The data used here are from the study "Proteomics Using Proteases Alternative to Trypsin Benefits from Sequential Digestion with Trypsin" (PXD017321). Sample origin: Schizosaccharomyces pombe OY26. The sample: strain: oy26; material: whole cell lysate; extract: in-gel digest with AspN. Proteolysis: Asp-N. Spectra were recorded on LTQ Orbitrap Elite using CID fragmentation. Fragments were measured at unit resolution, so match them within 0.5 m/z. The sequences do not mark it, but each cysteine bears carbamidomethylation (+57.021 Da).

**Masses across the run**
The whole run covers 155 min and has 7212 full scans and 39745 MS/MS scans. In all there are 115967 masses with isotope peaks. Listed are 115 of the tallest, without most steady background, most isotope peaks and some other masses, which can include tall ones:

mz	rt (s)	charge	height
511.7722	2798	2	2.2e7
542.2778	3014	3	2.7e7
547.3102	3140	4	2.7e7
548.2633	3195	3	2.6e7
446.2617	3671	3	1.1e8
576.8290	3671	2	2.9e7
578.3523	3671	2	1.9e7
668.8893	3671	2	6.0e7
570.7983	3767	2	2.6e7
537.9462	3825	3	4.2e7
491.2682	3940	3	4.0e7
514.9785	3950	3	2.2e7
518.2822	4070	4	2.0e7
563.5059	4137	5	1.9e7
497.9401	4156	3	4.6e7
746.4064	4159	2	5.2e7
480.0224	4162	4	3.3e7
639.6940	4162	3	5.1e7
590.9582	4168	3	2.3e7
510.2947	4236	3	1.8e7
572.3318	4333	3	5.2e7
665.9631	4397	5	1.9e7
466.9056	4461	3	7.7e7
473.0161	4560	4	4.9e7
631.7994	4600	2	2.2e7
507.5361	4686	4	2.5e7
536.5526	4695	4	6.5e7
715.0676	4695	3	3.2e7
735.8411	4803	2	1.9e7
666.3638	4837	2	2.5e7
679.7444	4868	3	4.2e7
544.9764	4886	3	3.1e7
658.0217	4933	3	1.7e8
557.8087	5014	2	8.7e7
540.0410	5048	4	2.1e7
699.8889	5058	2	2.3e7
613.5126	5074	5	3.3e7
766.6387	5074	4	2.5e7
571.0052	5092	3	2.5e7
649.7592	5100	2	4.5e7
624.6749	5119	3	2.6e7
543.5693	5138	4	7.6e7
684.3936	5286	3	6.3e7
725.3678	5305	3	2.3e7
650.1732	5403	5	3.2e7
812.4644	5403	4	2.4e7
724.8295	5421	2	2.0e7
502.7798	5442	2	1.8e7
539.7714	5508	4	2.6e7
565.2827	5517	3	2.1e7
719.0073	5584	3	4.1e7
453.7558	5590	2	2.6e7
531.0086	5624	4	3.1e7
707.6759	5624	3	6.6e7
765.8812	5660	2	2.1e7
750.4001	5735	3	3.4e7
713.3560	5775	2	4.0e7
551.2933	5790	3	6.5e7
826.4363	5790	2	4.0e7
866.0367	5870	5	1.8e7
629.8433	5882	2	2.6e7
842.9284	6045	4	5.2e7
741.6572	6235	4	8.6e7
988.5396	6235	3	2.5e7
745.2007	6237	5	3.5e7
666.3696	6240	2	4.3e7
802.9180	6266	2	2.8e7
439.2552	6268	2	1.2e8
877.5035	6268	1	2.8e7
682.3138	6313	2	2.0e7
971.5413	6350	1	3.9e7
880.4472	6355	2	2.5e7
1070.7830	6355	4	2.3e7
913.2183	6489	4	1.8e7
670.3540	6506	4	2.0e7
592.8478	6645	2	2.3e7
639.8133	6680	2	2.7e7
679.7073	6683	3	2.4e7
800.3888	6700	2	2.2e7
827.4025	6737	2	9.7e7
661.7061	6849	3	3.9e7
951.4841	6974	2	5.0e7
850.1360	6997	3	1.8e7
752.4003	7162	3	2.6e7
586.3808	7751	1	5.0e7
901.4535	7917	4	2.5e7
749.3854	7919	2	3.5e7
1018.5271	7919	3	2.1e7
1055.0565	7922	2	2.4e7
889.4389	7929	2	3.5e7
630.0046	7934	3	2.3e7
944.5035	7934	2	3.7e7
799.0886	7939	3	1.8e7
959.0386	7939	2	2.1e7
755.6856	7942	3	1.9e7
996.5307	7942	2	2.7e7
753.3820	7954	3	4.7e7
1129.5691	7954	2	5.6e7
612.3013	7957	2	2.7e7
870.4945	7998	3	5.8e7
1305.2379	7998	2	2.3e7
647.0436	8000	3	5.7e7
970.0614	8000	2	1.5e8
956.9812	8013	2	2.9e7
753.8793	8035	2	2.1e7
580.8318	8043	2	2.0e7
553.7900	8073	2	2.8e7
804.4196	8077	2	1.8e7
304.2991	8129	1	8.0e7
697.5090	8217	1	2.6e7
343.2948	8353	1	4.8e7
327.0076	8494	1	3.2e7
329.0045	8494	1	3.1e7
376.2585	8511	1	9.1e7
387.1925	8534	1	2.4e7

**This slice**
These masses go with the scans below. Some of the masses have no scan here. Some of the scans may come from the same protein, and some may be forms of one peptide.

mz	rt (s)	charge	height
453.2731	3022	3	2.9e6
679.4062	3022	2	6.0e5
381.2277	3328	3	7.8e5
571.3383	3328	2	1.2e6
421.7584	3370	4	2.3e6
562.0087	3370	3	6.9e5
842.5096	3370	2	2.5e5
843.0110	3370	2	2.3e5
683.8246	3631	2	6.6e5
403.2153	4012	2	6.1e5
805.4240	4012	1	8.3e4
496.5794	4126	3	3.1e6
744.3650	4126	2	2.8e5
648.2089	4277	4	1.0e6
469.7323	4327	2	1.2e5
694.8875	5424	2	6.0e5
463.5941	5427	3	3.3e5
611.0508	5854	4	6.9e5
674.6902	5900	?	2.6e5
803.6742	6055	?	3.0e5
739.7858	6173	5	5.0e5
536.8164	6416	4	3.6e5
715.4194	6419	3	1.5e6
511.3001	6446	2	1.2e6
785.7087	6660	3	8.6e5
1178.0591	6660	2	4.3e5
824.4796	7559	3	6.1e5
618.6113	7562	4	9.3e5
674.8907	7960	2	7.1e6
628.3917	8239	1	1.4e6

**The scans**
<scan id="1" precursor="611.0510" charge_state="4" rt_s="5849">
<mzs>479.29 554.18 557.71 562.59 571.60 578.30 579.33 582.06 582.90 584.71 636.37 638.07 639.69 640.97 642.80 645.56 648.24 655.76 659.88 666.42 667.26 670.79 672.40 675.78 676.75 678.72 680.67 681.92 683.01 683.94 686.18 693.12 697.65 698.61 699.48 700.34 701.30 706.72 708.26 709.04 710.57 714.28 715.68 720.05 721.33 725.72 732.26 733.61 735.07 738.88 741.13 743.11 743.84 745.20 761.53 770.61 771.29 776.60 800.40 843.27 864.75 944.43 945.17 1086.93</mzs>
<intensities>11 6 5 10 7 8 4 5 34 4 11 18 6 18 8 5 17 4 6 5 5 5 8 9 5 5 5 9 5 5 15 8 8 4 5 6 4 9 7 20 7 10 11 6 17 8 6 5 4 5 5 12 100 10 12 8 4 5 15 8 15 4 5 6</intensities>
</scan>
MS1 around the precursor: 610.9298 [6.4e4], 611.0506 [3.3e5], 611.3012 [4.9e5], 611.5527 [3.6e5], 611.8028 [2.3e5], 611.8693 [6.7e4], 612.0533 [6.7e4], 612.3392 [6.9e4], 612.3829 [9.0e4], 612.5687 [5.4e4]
Shortlist:
  DLIRTLRGVVSCDIECHFHN (confident, 99%)
Explained peaks: y4 = 554.18 | b10++ = 562.59 | y10++ = 659.88 | b17+++ = 675.78 | b12++ = 686.18 | y5 = 714.28 | b13++ = 743.84 | b14++ = 800.40 | y6 = 843.27 | b15++ = 864.75

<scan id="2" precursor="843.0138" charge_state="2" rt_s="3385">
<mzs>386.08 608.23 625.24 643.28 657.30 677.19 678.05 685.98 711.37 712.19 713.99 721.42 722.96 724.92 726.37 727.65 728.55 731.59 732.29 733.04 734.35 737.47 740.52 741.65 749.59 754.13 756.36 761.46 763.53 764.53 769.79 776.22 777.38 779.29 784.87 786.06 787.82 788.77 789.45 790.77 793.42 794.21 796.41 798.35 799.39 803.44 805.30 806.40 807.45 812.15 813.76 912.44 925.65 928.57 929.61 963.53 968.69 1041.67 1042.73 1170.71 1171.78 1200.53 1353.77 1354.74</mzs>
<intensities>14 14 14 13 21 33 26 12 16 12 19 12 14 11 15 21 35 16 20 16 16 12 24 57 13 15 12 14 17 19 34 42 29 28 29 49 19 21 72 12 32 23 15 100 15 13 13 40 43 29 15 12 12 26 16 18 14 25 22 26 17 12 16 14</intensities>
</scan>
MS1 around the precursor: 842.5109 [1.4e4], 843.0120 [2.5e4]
Shortlist:
  DAQAKELTVRIKKLA selected as M+1 (confident, 99%)
Explained peaks: b4 = 386.08 | b6-H2O = 625.24 | b6 = 643.28 | y6-NH3 = 711.37 | y6 = 728.55 | b13++ = 741.65 | y13++ = 749.59 | b7 = 756.36 | y8 = 928.57 | y8 13C = 929.61 | y9 = 1041.67 | y10 = 1170.71 | y10 13C = 1171.78 | b12 = 1353.77 | b12 13C = 1354.74

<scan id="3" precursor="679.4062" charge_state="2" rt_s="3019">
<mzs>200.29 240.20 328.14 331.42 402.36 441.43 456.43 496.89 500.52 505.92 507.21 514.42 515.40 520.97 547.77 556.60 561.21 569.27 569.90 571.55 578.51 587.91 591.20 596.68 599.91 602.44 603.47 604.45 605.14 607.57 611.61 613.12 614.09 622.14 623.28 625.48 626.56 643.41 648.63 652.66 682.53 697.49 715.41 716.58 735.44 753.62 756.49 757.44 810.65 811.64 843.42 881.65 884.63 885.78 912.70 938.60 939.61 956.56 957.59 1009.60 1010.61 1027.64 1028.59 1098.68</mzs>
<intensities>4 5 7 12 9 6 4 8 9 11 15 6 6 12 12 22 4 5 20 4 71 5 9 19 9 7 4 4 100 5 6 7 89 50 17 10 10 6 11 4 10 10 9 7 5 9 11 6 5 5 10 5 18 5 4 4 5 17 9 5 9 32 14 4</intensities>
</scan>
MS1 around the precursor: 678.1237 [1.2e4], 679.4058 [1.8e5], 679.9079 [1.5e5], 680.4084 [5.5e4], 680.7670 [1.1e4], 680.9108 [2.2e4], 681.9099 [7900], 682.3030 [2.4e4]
Shortlist:
  DTEKKIQIAKAL (confident, 99%)
Explained peaks: b3-H2O = 328.14 | y3 = 331.42 | y4 = 402.36 | y9++ = 507.21 | y5 = 515.40 | y10++ = 571.55 | b10++ = 578.51 | b5 = 602.44 | b11++ = 614.09 | y11++ = 622.14 | y6 = 643.41 | b6-H2O = 697.49 | b6 = 715.41 | y7 = 756.49 | y7 13C = 757.44 | b7 = 843.42 | y8 = 884.63 | y8 13C = 885.78 | b8-H2O = 938.60 | b8-NH3 = 939.61 | b8 = 956.56 | b8 13C = 957.59 | b9-H2O = 1009.60 | b9-NH3 = 1010.61 | b9 = 1027.64 | b9 13C = 1028.59

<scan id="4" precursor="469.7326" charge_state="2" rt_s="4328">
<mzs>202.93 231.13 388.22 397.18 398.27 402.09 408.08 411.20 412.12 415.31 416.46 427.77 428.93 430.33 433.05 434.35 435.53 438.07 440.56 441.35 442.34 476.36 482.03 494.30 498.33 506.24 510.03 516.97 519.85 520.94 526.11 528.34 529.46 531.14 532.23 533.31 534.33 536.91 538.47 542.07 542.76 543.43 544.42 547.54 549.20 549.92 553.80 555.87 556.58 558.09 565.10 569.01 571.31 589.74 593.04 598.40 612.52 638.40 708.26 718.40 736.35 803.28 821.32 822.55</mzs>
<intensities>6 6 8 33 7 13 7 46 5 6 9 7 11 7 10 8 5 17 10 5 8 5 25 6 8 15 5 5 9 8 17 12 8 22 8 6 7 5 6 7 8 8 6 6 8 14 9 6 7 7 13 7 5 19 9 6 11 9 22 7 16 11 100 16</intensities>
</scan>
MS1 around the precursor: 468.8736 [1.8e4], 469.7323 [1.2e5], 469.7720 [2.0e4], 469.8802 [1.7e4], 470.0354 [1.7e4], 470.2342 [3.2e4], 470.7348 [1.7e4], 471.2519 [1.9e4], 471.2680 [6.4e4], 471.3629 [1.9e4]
Shortlist:
  DSFRSDLV (confident, 99%)
Explained peaks: b2 = 202.93 | y2 = 231.13 | b7++ = 411.20 | y4 = 433.05 | b4 = 506.24 | y5-H2O = 571.31 | b6 = 708.26 | y6-H2O = 718.40 | y6 = 736.35 | b7-H2O = 803.28 | b7 = 821.32

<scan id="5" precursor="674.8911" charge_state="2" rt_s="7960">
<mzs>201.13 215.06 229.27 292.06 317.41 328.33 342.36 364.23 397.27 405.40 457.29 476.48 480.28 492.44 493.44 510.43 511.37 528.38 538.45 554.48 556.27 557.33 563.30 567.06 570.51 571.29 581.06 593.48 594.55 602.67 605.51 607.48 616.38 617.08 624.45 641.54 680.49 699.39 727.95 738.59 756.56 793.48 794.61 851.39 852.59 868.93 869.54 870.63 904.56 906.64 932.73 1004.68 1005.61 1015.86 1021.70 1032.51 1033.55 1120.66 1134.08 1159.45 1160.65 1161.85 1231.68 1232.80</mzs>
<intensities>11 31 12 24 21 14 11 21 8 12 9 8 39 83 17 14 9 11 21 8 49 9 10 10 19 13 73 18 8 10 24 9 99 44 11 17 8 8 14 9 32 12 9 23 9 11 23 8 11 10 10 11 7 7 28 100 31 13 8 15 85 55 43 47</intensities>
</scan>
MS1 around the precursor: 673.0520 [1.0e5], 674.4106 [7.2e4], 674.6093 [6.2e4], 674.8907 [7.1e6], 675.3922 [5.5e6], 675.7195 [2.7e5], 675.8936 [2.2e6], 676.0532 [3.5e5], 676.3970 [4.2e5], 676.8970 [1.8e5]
Shortlist:
  DLVDLLSLYKAV (confident, 99%)
Explained peaks: a2 = 201.13 | b2 = 229.27 | y3 = 317.41 | b3 = 328.33 | y7++ = 397.27 | y4 = 480.28 | a5 = 528.38 | b5-H2O = 538.45 | b5 = 556.27 | b5 13C = 557.33 | b10++ = 581.06 | y5 = 593.48 | y5 13C = 594.55 | b11++ = 616.38 | y6 = 680.49 | b7 = 756.56 | y7 = 793.48 | b8-H2O = 851.39 | b8-H2O 13C = 852.59 | b8 = 869.54 | b8 13C = 870.63 | y8 = 906.64 | y9-NH3 or a9 = 1004.68 | y9 = 1021.70 | b9 = 1032.51 | b9 13C = 1033.55 | y10 = 1120.66 | b10 = 1160.65 | b11 = 1231.68

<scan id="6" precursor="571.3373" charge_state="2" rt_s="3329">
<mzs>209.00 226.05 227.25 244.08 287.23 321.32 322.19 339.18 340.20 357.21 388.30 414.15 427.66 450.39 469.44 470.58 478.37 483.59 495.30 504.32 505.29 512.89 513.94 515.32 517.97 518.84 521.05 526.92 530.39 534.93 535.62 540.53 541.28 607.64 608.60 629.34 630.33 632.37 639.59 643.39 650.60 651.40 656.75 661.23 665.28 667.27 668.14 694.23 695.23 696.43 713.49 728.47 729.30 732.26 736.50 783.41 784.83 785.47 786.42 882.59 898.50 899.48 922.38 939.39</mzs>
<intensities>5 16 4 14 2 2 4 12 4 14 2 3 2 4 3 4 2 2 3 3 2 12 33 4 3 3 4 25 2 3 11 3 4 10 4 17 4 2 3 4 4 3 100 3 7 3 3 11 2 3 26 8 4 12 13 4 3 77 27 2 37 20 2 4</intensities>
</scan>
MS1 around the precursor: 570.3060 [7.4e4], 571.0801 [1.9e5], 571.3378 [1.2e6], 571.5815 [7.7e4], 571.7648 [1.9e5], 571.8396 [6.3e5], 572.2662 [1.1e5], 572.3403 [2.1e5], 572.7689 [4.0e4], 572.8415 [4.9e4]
Shortlist:
  DKIGVNRVGIA (confident, 99%)
Explained peaks: b2-H2O = 226.05 | b2 = 244.08 | b3-H2O = 339.18 | b3 = 357.21 | b4 = 414.15 | b5-H2O = 495.30 | y10++ = 513.94 | y5 = 515.32 | b10++ = 526.92 | y6 = 629.34 | y6 13C = 630.33 | y7 = 728.47 | y7 13C = 729.30 | b7 = 783.41 | y8 = 785.47 | y8 13C = 786.42 | b8 = 882.59 | y9 = 898.50 | y9 13C = 899.48

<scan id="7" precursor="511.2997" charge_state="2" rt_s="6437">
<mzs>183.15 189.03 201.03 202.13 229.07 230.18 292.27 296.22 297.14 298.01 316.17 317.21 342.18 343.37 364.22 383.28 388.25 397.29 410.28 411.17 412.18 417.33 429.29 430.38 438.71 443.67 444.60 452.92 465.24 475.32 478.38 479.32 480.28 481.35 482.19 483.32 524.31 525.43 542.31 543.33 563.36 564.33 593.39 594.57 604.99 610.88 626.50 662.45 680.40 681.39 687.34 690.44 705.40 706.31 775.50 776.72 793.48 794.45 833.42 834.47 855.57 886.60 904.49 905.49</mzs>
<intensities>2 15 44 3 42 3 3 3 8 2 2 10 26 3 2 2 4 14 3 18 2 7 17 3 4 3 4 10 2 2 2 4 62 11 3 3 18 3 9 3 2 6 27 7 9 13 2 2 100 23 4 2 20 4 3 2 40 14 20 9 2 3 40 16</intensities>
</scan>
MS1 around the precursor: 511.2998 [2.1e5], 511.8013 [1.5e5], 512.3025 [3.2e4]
Relative to scan 5, the neutral mass is about 327.18 Da lighter. Shared peaks include scan 5's b2, y3, y4, y5, y6, y7 and y7++. Shifted by that mass: that scan's b7 to 429.29 (b4 here), b8 to 542.31 (b5 here), b9 to 705.40 (b6 here), b10 to 833.42 (b7 here), b11 to 904.49 (b8 here).
Shortlist:
  DLLSLYKAV (confident, 99%)
Explained peaks: y2 = 189.03 | a2 = 201.03 | b2 = 229.07 | y5++ = 297.14 | y3 = 317.21 | b3 = 342.18 | y7++ = 397.29 | b4-H2O = 411.17 | b4-H2O 13C = 412.18 | b4 = 429.29 | b4 13C = 430.38 | b8++ = 452.92 | y4 = 480.28 | y4 13C = 481.35 | b5-H2O = 524.31 | b5-H2O 13C = 525.43 | b5 = 542.31 | b5 13C = 543.33 | y5 = 593.39 | y5 13C = 594.57 | y6 = 680.40 | y6 13C = 681.39 | b6-H2O = 687.34 | b6 = 705.40 | b6 13C = 706.31 | y7-H2O = 775.50 | y7 = 793.48 | y7 13C = 794.45 | b7 = 833.42 | b7 13C = 834.47 | b8-H2O = 886.60 | b8 = 904.49 | b8 13C = 905.49

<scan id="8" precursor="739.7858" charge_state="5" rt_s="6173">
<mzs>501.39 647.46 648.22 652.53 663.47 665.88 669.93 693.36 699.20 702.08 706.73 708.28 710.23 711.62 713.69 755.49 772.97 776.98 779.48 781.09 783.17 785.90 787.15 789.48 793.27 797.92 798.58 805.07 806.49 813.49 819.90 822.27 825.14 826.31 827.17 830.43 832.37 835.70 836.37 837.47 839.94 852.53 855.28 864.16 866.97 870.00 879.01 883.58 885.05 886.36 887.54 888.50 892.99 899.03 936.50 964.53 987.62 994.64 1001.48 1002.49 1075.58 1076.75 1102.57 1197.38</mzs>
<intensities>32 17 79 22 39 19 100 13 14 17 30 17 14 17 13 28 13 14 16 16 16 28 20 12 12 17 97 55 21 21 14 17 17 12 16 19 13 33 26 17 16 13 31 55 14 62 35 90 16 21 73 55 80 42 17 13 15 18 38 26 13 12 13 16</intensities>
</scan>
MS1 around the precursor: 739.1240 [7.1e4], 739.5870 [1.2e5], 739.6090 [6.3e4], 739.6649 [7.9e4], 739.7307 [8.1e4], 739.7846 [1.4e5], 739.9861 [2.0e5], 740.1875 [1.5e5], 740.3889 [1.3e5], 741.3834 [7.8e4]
Shortlist:
  DTEKKIQIAKALDNFGVDYIELTSPVASEQSRQ selected as M+1 (probable, 90%)
Explained peaks: y5 = 647.46 | b17++ = 936.50 | y9 = 1001.48 | y9 13C = 1002.49 | b19++ = 1075.58

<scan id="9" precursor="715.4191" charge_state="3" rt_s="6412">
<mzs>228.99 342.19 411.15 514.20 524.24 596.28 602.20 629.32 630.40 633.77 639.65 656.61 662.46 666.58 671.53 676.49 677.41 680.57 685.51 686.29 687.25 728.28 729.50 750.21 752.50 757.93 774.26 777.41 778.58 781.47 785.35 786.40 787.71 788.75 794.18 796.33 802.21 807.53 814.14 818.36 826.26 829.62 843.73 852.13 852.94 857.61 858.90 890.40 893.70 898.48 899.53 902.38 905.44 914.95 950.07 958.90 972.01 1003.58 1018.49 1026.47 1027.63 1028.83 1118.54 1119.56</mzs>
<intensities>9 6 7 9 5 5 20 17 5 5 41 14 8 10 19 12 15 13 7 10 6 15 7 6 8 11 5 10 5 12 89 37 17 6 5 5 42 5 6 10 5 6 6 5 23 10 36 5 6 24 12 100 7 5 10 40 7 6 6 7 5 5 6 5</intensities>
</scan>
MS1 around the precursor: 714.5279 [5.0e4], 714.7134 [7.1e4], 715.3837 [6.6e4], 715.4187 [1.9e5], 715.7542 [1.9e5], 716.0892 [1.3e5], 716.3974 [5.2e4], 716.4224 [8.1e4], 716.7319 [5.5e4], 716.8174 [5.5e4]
Against scan 6, this peptide measures about 1002.58 Da heavier. Recurring here: scan 6's y6, y7, y8 and y9.
Shortlist:
  DLLSLYKAVDKIGVNRVGIA (confident, 99%)
Explained peaks: b2 = 228.99 | b3 = 342.19 | b4-H2O = 411.15 | y10++ or a5 = 514.20 | b5-H2O = 524.24 | y6 = 629.32 | y6 13C = 630.40 | y18+++ = 639.65 | y13++ = 656.61 | a6 or y19+++ = 677.41 | b12++ = 680.57 | y7 = 728.28 | y8 = 785.35 | y8 13C = 786.40 | y15++ = 802.21 | y16++ = 858.90 | y9 = 898.48 | y9 13C = 899.53 | y17++ = 902.38 | y18++ = 958.90 | b9 = 1003.58 | y10 = 1026.47 | y10 13C = 1027.63 | b10 = 1118.54 | b10 13C = 1119.56

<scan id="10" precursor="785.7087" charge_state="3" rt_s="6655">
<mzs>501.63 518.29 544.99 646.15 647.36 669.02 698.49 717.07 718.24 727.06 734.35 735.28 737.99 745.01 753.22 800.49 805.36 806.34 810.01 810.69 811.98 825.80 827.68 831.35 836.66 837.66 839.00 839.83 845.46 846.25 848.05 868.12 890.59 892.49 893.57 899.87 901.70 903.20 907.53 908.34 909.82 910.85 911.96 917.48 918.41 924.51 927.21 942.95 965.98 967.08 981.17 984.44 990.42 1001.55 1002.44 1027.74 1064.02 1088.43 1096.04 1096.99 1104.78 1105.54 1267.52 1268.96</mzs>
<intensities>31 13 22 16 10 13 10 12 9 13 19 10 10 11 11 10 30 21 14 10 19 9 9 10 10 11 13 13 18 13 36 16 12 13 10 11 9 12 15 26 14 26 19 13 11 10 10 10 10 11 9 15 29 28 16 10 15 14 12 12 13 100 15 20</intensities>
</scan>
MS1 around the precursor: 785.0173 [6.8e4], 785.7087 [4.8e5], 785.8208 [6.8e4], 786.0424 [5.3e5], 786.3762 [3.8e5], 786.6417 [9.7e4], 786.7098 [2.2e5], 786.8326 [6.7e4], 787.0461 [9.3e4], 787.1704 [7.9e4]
Shortlist:
  DNFGVDYIELTSPVASEQSRQ (confident, 99%)
Explained peaks: y9++ = 501.63 | y4 = 518.29 | y10++ = 544.99 | y6 = 734.35 | y6 13C = 735.28 | y7 = 805.36 | b8 = 924.51 | y9 = 1001.55 | y9 13C = 1002.44 | y10 = 1088.43 | b11 = 1267.52

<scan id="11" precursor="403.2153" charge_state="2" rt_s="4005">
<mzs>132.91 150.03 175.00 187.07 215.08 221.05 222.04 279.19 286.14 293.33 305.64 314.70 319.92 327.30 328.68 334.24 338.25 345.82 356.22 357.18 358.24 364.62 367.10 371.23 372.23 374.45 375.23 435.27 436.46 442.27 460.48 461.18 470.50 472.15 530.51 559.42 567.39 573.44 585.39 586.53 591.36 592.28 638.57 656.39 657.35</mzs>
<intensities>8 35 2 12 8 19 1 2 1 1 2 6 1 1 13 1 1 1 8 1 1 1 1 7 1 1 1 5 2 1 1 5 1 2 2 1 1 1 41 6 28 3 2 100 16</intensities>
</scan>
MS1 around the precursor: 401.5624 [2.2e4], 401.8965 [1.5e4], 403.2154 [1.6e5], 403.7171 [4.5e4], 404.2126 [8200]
Shortlist:
  DVRTLAM (confident, 99%)
Explained peaks: y1 = 150.03 | a2 = 187.07 | b2 = 215.08 | y2 = 221.05 | b6++ = 328.68 | b3 = 371.23 | b3 13C = 372.23 | y4 = 435.27 | y4 13C = 436.46 | b4 = 472.15 | b5 = 585.39 | b5 13C = 586.53 | y5 = 591.36 | y5 13C = 592.28 | b6 = 656.39 | b6 13C = 657.35

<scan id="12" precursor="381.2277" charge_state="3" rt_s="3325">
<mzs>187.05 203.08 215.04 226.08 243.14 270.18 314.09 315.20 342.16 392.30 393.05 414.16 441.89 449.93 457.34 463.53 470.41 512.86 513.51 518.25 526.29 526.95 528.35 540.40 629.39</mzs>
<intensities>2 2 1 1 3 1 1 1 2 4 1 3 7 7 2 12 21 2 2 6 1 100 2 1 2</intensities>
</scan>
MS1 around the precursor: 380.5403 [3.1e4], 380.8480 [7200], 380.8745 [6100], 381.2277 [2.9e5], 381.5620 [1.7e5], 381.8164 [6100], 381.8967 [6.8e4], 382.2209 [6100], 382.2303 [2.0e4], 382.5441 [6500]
Same neutral mass as scan 6, in a different charge state and at about the same time. Recurring here: scan 6's b4, b10++ and y6.
Shortlist:
  DKIGVNRVGIA (confident, 99%)
Explained peaks: b7++ = 392.30 | b4 = 414.16 | b8++ = 441.89 | y9++ = 449.93 | b9++ = 470.41 | b10++ = 526.95 | y6 = 629.39

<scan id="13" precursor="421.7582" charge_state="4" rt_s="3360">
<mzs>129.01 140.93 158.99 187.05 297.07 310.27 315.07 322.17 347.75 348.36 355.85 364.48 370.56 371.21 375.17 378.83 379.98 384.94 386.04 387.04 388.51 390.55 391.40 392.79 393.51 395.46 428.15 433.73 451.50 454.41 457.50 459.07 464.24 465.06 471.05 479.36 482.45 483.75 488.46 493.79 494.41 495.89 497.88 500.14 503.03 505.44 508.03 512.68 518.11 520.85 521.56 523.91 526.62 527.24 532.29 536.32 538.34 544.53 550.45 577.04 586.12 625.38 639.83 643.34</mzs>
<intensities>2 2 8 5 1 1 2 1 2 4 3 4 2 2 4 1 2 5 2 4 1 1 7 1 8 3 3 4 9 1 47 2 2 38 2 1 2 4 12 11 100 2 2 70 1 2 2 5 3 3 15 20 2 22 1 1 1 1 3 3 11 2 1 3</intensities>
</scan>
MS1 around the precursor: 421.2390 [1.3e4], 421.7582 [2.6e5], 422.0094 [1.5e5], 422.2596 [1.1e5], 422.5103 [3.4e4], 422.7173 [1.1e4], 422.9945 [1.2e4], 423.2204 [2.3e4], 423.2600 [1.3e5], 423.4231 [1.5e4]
Shortlist:
  DAQAKELTVRIKKLA (confident, 99%)
Explained peaks: a2 = 158.99 | b2 = 187.05 | y12-H2O+++ = 451.50 | y12+++ = 457.50 | y8++ = 465.06 | y13+++ = 500.14 | y9++ = 521.56 | y14+++ = 523.91 | y10++ = 586.12 | b6 = 643.34

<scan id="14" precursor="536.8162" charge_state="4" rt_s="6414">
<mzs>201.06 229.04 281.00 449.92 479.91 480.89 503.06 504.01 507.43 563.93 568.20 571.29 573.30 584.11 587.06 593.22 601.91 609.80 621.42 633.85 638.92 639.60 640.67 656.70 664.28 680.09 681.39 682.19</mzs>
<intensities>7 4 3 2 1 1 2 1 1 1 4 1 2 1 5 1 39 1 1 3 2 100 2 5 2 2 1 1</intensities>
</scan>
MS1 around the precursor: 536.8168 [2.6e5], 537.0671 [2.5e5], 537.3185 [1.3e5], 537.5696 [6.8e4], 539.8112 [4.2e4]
Same neutral mass as scan 9, at another charge and at about the same time. Shared peaks include that scan's b2, y13++ and y18+++.
Shortlist:
  DLLSLYKAVDKIGVNRVGIA (probable, 90%)
Explained peaks: a2 = 201.06 | b2 = 229.04 | y17+++ = 601.91 | y18+++ = 639.60 | y13++ = 656.70

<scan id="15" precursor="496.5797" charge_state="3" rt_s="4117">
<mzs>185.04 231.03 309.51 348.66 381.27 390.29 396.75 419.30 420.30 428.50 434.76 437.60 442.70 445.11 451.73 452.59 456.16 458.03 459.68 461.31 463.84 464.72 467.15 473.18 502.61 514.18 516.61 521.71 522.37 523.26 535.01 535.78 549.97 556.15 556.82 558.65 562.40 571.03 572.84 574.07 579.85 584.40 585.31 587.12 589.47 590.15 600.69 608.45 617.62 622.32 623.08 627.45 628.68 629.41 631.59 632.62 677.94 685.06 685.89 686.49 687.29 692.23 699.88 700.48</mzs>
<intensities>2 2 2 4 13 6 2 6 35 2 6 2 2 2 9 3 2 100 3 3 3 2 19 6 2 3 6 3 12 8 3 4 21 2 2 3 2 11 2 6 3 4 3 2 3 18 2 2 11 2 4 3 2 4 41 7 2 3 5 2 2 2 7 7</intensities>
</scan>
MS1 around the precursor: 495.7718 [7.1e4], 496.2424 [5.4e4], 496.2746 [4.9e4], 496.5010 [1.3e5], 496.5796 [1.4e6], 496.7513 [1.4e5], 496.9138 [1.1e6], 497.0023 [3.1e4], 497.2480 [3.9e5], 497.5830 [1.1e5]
Shortlist:
  DDVDRVLREYHA (confident, 99%)
Explained peaks: y3 = 390.29 | y10+++ = 420.30 | b11+++ = 467.15 | y8++ = 522.37 | b9++ = 549.97 | y9-H2O++ = 571.03 | b10++ = 631.59 | b6 = 700.48

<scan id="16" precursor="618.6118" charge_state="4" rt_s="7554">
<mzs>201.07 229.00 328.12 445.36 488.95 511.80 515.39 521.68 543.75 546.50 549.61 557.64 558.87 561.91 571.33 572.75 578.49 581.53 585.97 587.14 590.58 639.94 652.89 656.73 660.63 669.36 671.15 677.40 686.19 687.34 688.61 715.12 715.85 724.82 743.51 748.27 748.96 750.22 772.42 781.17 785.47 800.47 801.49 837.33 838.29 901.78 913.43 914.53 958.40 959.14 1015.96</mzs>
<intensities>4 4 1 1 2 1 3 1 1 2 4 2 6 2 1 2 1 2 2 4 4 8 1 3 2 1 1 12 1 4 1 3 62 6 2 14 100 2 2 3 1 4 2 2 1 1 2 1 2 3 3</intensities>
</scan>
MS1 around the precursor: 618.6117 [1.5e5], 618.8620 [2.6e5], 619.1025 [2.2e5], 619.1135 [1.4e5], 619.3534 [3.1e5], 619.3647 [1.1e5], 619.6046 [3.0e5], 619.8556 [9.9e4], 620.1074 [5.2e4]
Shortlist:
  DLVDLLSLYKAVDKIGVNRVGIA (confident, 99%)
Explained peaks: a2 = 201.07 | b2 = 229.00 | y5 = 515.39 | y19+++ = 677.40 | y20+++ = 715.85

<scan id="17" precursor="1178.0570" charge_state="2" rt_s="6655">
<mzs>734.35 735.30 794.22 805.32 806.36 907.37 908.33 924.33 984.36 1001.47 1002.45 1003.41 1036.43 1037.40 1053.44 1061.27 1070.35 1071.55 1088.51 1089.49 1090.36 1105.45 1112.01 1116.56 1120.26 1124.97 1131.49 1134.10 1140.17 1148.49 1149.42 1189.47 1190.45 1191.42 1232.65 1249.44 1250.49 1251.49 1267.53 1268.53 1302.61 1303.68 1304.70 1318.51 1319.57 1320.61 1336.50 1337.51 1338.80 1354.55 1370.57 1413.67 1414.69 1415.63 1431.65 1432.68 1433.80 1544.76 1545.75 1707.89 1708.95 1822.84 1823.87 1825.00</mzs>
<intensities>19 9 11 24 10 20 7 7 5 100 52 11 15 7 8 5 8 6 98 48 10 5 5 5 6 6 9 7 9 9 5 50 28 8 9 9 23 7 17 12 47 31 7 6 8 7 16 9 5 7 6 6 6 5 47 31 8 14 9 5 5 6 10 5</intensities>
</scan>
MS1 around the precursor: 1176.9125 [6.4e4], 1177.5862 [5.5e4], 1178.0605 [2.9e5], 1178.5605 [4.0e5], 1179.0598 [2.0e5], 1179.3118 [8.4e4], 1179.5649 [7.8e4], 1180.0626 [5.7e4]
The same neutral mass as scan 10, in a different charge state and at about the same time. Recurring here: scan 10's b8, b11, y6, y7, y9 and y10.
Shortlist:
  DNFGVDYIELTSPVASEQSRQ (confident, 99%)
Explained peaks: y6 = 734.35 | y6 13C = 735.30 | b7-NH3 = 794.22 | y7 = 805.32 | y7 13C = 806.36 | b8-NH3 = 907.37 | b8-NH3 13C = 908.33 | b8 = 924.33 | y9-NH3 = 984.36 | y9 = 1001.47 | y9 13C = 1002.45 | b9-NH3 = 1036.43 | b9-NH3 13C = 1037.40 | b9 = 1053.44 | y10 = 1088.51 | y10 13C = 1089.49 | b10-H2O = 1148.49 | y11 = 1189.47 | y11 13C = 1190.45 | b11-H2O = 1249.44 | b11-NH3 = 1250.49 | b11-NH3 13C = 1251.49 | b11 = 1267.53 | b11 13C = 1268.53 | y12 = 1302.61 | y12 13C = 1303.68 | b12-H2O = 1336.50 | b12 = 1354.55 | y13-H2O = 1413.67 | y13 = 1431.65 | y13 13C = 1432.68 | y14 = 1544.76 | y14 13C = 1545.75 | y15 = 1707.89 | y15 13C = 1708.95 | y16 = 1822.84

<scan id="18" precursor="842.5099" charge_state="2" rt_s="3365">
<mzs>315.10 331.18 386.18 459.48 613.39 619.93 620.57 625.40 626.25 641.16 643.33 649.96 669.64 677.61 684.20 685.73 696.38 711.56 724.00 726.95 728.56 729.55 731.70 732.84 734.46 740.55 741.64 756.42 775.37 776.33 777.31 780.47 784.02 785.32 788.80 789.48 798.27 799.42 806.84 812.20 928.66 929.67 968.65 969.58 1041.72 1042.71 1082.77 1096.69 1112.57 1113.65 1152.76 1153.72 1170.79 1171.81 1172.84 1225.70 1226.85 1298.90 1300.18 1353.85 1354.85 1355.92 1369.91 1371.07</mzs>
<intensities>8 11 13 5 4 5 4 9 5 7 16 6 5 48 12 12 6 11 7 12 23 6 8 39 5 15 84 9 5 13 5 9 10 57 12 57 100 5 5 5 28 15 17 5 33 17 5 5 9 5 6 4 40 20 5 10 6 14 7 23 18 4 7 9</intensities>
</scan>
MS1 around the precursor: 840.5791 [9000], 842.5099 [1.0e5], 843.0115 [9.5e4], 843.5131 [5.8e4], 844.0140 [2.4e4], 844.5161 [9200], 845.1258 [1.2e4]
Shortlist:
  DAQAKELTVRIKKLA (confident, 99%)
Explained peaks: b3 = 315.10 | y3 = 331.18 | b4 = 386.18 | y4 = 459.48 | b11++ = 613.39 | b6-H2O = 625.40 | b6 = 643.33 | y11++ = 649.96 | b12++ = 677.61 | y12++ = 685.73 | y6-NH3 = 711.56 | y6 = 728.56 | y6 13C = 729.55 | y13-H2O++ = 740.55 | b13++ = 741.64 | b7 = 756.42 | y14++ = 785.32 | b14++ = 798.27 | y8 = 928.66 | y8 13C = 929.67 | y9 = 1041.72 | y9 13C = 1042.71 | b10 = 1112.57 | b10 13C = 1113.65 | y10-H2O = 1152.76 | y10 = 1170.79 | y10 13C = 1171.81 | b11 = 1225.70 | b11 13C = 1226.85 | y11 = 1298.90 | b12 = 1353.85 | b12 13C = 1354.85 | y12 = 1369.91

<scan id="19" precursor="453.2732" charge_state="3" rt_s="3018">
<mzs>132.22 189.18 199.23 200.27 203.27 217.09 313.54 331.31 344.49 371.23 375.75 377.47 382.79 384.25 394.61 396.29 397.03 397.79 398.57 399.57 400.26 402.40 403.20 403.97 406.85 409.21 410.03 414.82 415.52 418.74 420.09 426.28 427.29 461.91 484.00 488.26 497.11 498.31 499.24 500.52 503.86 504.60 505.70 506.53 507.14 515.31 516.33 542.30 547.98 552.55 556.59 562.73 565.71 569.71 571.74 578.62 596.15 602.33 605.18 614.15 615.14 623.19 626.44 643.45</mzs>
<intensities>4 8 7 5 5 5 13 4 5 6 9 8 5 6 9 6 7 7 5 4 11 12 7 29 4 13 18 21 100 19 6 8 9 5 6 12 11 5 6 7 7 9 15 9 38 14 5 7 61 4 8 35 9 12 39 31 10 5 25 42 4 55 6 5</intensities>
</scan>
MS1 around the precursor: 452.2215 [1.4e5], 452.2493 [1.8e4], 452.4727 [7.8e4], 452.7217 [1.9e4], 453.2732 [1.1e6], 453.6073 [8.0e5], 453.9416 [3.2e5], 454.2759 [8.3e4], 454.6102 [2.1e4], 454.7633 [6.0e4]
Same neutral mass as scan 3, at another charge and at about the same time. Shared peaks include scan 3's b10++, b11++, y3, y4, y5, y6, y9++ and y10++.
Shortlist:
  DTEKKIQIAKAL (confident, 99%)
Explained peaks: y1 = 132.22 | a2 = 189.18 | y2 = 203.27 | b2 = 217.09 | y3 = 331.31 | y4 = 402.40 | y9++ = 507.14 | y5 = 515.31 | y5 13C = 516.33 | y10++ = 571.74 | b10++ = 578.62 | b5 = 602.33 | b11++ = 614.15 | y6 = 643.45

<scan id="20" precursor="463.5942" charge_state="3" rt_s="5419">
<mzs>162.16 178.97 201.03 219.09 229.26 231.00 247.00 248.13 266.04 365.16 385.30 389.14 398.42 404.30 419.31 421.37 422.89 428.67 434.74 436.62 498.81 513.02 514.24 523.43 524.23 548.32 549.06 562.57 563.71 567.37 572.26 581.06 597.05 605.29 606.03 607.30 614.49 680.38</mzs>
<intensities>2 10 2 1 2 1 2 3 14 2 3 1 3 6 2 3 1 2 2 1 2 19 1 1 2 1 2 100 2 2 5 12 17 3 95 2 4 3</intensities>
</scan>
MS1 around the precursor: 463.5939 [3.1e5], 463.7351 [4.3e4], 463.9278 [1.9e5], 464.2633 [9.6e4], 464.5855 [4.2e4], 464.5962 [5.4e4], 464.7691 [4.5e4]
Shortlist:
  DLIRTLRGVVSC (confident, 99%)
Explained peaks: y1 = 178.97 | y2-H2O = 248.13 | y2 = 266.04 | y3 = 365.16 | b7++ = 434.74 | b9++ = 513.02 | b10++ = 562.57 | y10++ = 581.06 | b11-H2O++ = 597.05 | b11++ = 606.03

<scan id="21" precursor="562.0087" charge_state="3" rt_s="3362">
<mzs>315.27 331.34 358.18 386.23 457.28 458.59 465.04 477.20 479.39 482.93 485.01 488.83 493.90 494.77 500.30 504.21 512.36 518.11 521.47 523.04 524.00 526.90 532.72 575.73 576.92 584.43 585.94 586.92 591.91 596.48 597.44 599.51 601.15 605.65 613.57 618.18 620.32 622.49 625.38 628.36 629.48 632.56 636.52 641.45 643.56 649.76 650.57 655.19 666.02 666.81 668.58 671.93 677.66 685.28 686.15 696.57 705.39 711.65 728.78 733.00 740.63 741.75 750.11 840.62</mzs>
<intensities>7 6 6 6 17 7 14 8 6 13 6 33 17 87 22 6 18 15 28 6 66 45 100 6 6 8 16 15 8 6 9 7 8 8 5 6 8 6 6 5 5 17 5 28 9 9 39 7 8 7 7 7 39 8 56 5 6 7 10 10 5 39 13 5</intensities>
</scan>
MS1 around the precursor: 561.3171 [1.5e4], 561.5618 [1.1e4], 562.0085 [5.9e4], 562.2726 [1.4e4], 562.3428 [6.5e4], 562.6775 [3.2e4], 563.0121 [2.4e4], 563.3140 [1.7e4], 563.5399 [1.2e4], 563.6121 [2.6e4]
The same neutral mass as scan 13, in a different charge state and at about the same time. Recurring here: scan 13's y8++, y9++, y10++, y13+++ and y14+++.
Shortlist:
  DAQAKELTVRIKKLA (confident, 99%)
Explained peaks: b3 = 315.27 | y3 = 331.34 | b4 = 386.23 | y8++ = 465.04 | b13+++ = 494.77 | y13+++ = 500.30 | y9-H2O++ = 512.36 | y9++ = 521.47 | y14+++ = 524.00 | b14+++ = 532.72 | y10++ = 585.94 | y11++ = 649.76 | b12++ = 677.66 | b13++ = 741.75

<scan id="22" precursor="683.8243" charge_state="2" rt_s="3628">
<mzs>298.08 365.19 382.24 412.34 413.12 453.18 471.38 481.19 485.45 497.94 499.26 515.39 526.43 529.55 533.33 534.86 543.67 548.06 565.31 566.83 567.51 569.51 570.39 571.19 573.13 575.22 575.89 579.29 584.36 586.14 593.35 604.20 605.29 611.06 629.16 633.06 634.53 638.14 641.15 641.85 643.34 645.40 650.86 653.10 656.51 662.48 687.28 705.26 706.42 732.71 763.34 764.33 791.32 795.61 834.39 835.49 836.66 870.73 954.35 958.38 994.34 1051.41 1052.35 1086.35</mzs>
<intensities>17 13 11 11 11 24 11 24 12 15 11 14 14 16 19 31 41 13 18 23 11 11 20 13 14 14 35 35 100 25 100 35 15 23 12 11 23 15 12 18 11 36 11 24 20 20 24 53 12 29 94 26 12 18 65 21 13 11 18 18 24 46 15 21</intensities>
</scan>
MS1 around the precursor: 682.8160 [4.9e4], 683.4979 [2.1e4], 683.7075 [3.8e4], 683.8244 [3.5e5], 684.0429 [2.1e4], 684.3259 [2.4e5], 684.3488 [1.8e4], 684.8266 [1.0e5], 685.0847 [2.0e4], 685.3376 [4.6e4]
Shortlist:
  DTVGCATPRQVY (confident, 99%)
Explained peaks: b3-H2O = 298.08 | y6++ = 382.24 | y9++ = 526.43 | b10++ = 543.67 | y4 = 565.31 | y10++ = 575.89 | b6-H2O = 586.14 | b11++ = 593.35 | b6 = 604.20 | b6 13C = 605.29 | b7-H2O = 687.28 | b7 = 705.26 | b7 13C = 706.42 | y6 = 763.34 | y6 13C = 764.33 | y7 = 834.39 | y7 13C = 835.49 | b9 = 958.38 | y8 = 994.34 | y9 = 1051.41 | y9 13C = 1052.35 | b10 = 1086.35

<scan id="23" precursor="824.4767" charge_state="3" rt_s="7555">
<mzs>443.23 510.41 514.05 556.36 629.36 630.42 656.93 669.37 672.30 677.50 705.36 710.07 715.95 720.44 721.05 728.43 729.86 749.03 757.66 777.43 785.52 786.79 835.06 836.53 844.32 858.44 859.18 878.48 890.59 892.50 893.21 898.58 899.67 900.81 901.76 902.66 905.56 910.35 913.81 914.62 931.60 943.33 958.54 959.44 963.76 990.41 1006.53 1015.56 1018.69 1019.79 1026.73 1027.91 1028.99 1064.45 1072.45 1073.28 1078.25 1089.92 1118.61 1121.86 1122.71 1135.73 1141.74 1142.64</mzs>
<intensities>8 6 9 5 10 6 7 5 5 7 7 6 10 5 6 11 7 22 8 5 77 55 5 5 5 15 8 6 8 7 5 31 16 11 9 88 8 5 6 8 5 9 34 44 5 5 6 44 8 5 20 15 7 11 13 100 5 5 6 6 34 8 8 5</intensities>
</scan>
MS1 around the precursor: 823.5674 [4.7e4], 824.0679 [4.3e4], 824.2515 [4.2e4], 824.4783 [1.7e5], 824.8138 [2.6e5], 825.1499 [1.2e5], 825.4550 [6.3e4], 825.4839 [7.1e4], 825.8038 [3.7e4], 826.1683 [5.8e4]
Compared with scan 9, this peptide measures about 327.17 Da heavier. Recurring here: scan 9's y6, y7, y8, y9, y10, y16++ and y18++. Moved by the same mass: that scan's b2 to 556.36 (b5 here), b3 to 669.37 (b6 here).
Shortlist:
  DLVDLLSLYKAVDKIGVNRVGIA (confident, 99%)
Explained peaks: b4 = 443.23 | y10++ = 514.05 | b5 = 556.36 | y6 = 629.36 | y6 13C = 630.42 | b6 = 669.37 | y14++ = 720.44 | y7 = 728.43 | y8 = 785.52 | y16++ = 858.44 | y9 = 898.58 | y9 13C = 899.67 | y18++ = 958.54 | y19++ = 1015.56 | y10 = 1026.73 | y10 13C = 1027.91 | y20++ = 1072.45 | y11 = 1141.74

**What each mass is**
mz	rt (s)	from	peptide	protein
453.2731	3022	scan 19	DTEKKIQIAKAL	lys4
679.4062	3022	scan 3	DTEKKIQIAKAL	lys4
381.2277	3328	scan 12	DKIGVNRVGIA	lys4
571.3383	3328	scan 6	DKIGVNRVGIA	lys4
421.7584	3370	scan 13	DAQAKELTVRIKKLA	lys4
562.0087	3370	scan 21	DAQAKELTVRIKKLA	lys4
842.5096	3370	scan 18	DAQAKELTVRIKKLA	lys4
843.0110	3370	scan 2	DAQAKELTVRIKKLA selected as M+1	lys4
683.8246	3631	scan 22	DTVGCATPRQVY	lys4
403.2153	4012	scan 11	DVRTLAM	lys4
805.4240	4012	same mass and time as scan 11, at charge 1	DVRTLAM	lys4
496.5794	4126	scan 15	DDVDRVLREYHA	lys4
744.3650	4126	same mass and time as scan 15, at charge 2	DDVDRVLREYHA	lys4
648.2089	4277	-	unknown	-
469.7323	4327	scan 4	DSFRSDLV	lys4
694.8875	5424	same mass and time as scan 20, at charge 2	DLIRTLRGVVSC	lys4
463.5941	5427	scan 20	DLIRTLRGVVSC	lys4
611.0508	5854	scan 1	DLIRTLRGVVSCDIECHFHN	lys4
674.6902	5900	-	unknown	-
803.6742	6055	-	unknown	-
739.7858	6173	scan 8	DTEKKIQIAKALDNFGVDYIELTSPVASEQSRQ selected as M+1	lys4
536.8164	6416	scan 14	DLLSLYKAVDKIGVNRVGIA	lys4
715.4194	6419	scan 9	DLLSLYKAVDKIGVNRVGIA	lys4
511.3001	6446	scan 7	DLLSLYKAV	lys4
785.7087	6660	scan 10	DNFGVDYIELTSPVASEQSRQ	lys4
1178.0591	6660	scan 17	DNFGVDYIELTSPVASEQSRQ	lys4
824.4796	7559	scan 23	DLVDLLSLYKAVDKIGVNRVGIA	lys4
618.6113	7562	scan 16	DLVDLLSLYKAVDKIGVNRVGIA	lys4
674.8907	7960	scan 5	DLVDLLSLYKAV	lys4
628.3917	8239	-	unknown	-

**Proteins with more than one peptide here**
- Scans 1, 2, 3, 4, 5, 6, 7, 8, 9, 10, 11, 12, 13, 14, 15, 16, 17, 18, 19, 20, 21, 22 and 23: 15 peptides of Homocitrate synthase, mitochondrial (lys4, Q9Y823). These scans cover residues 54-86, 168-227 and 371-404 of its 418 residues.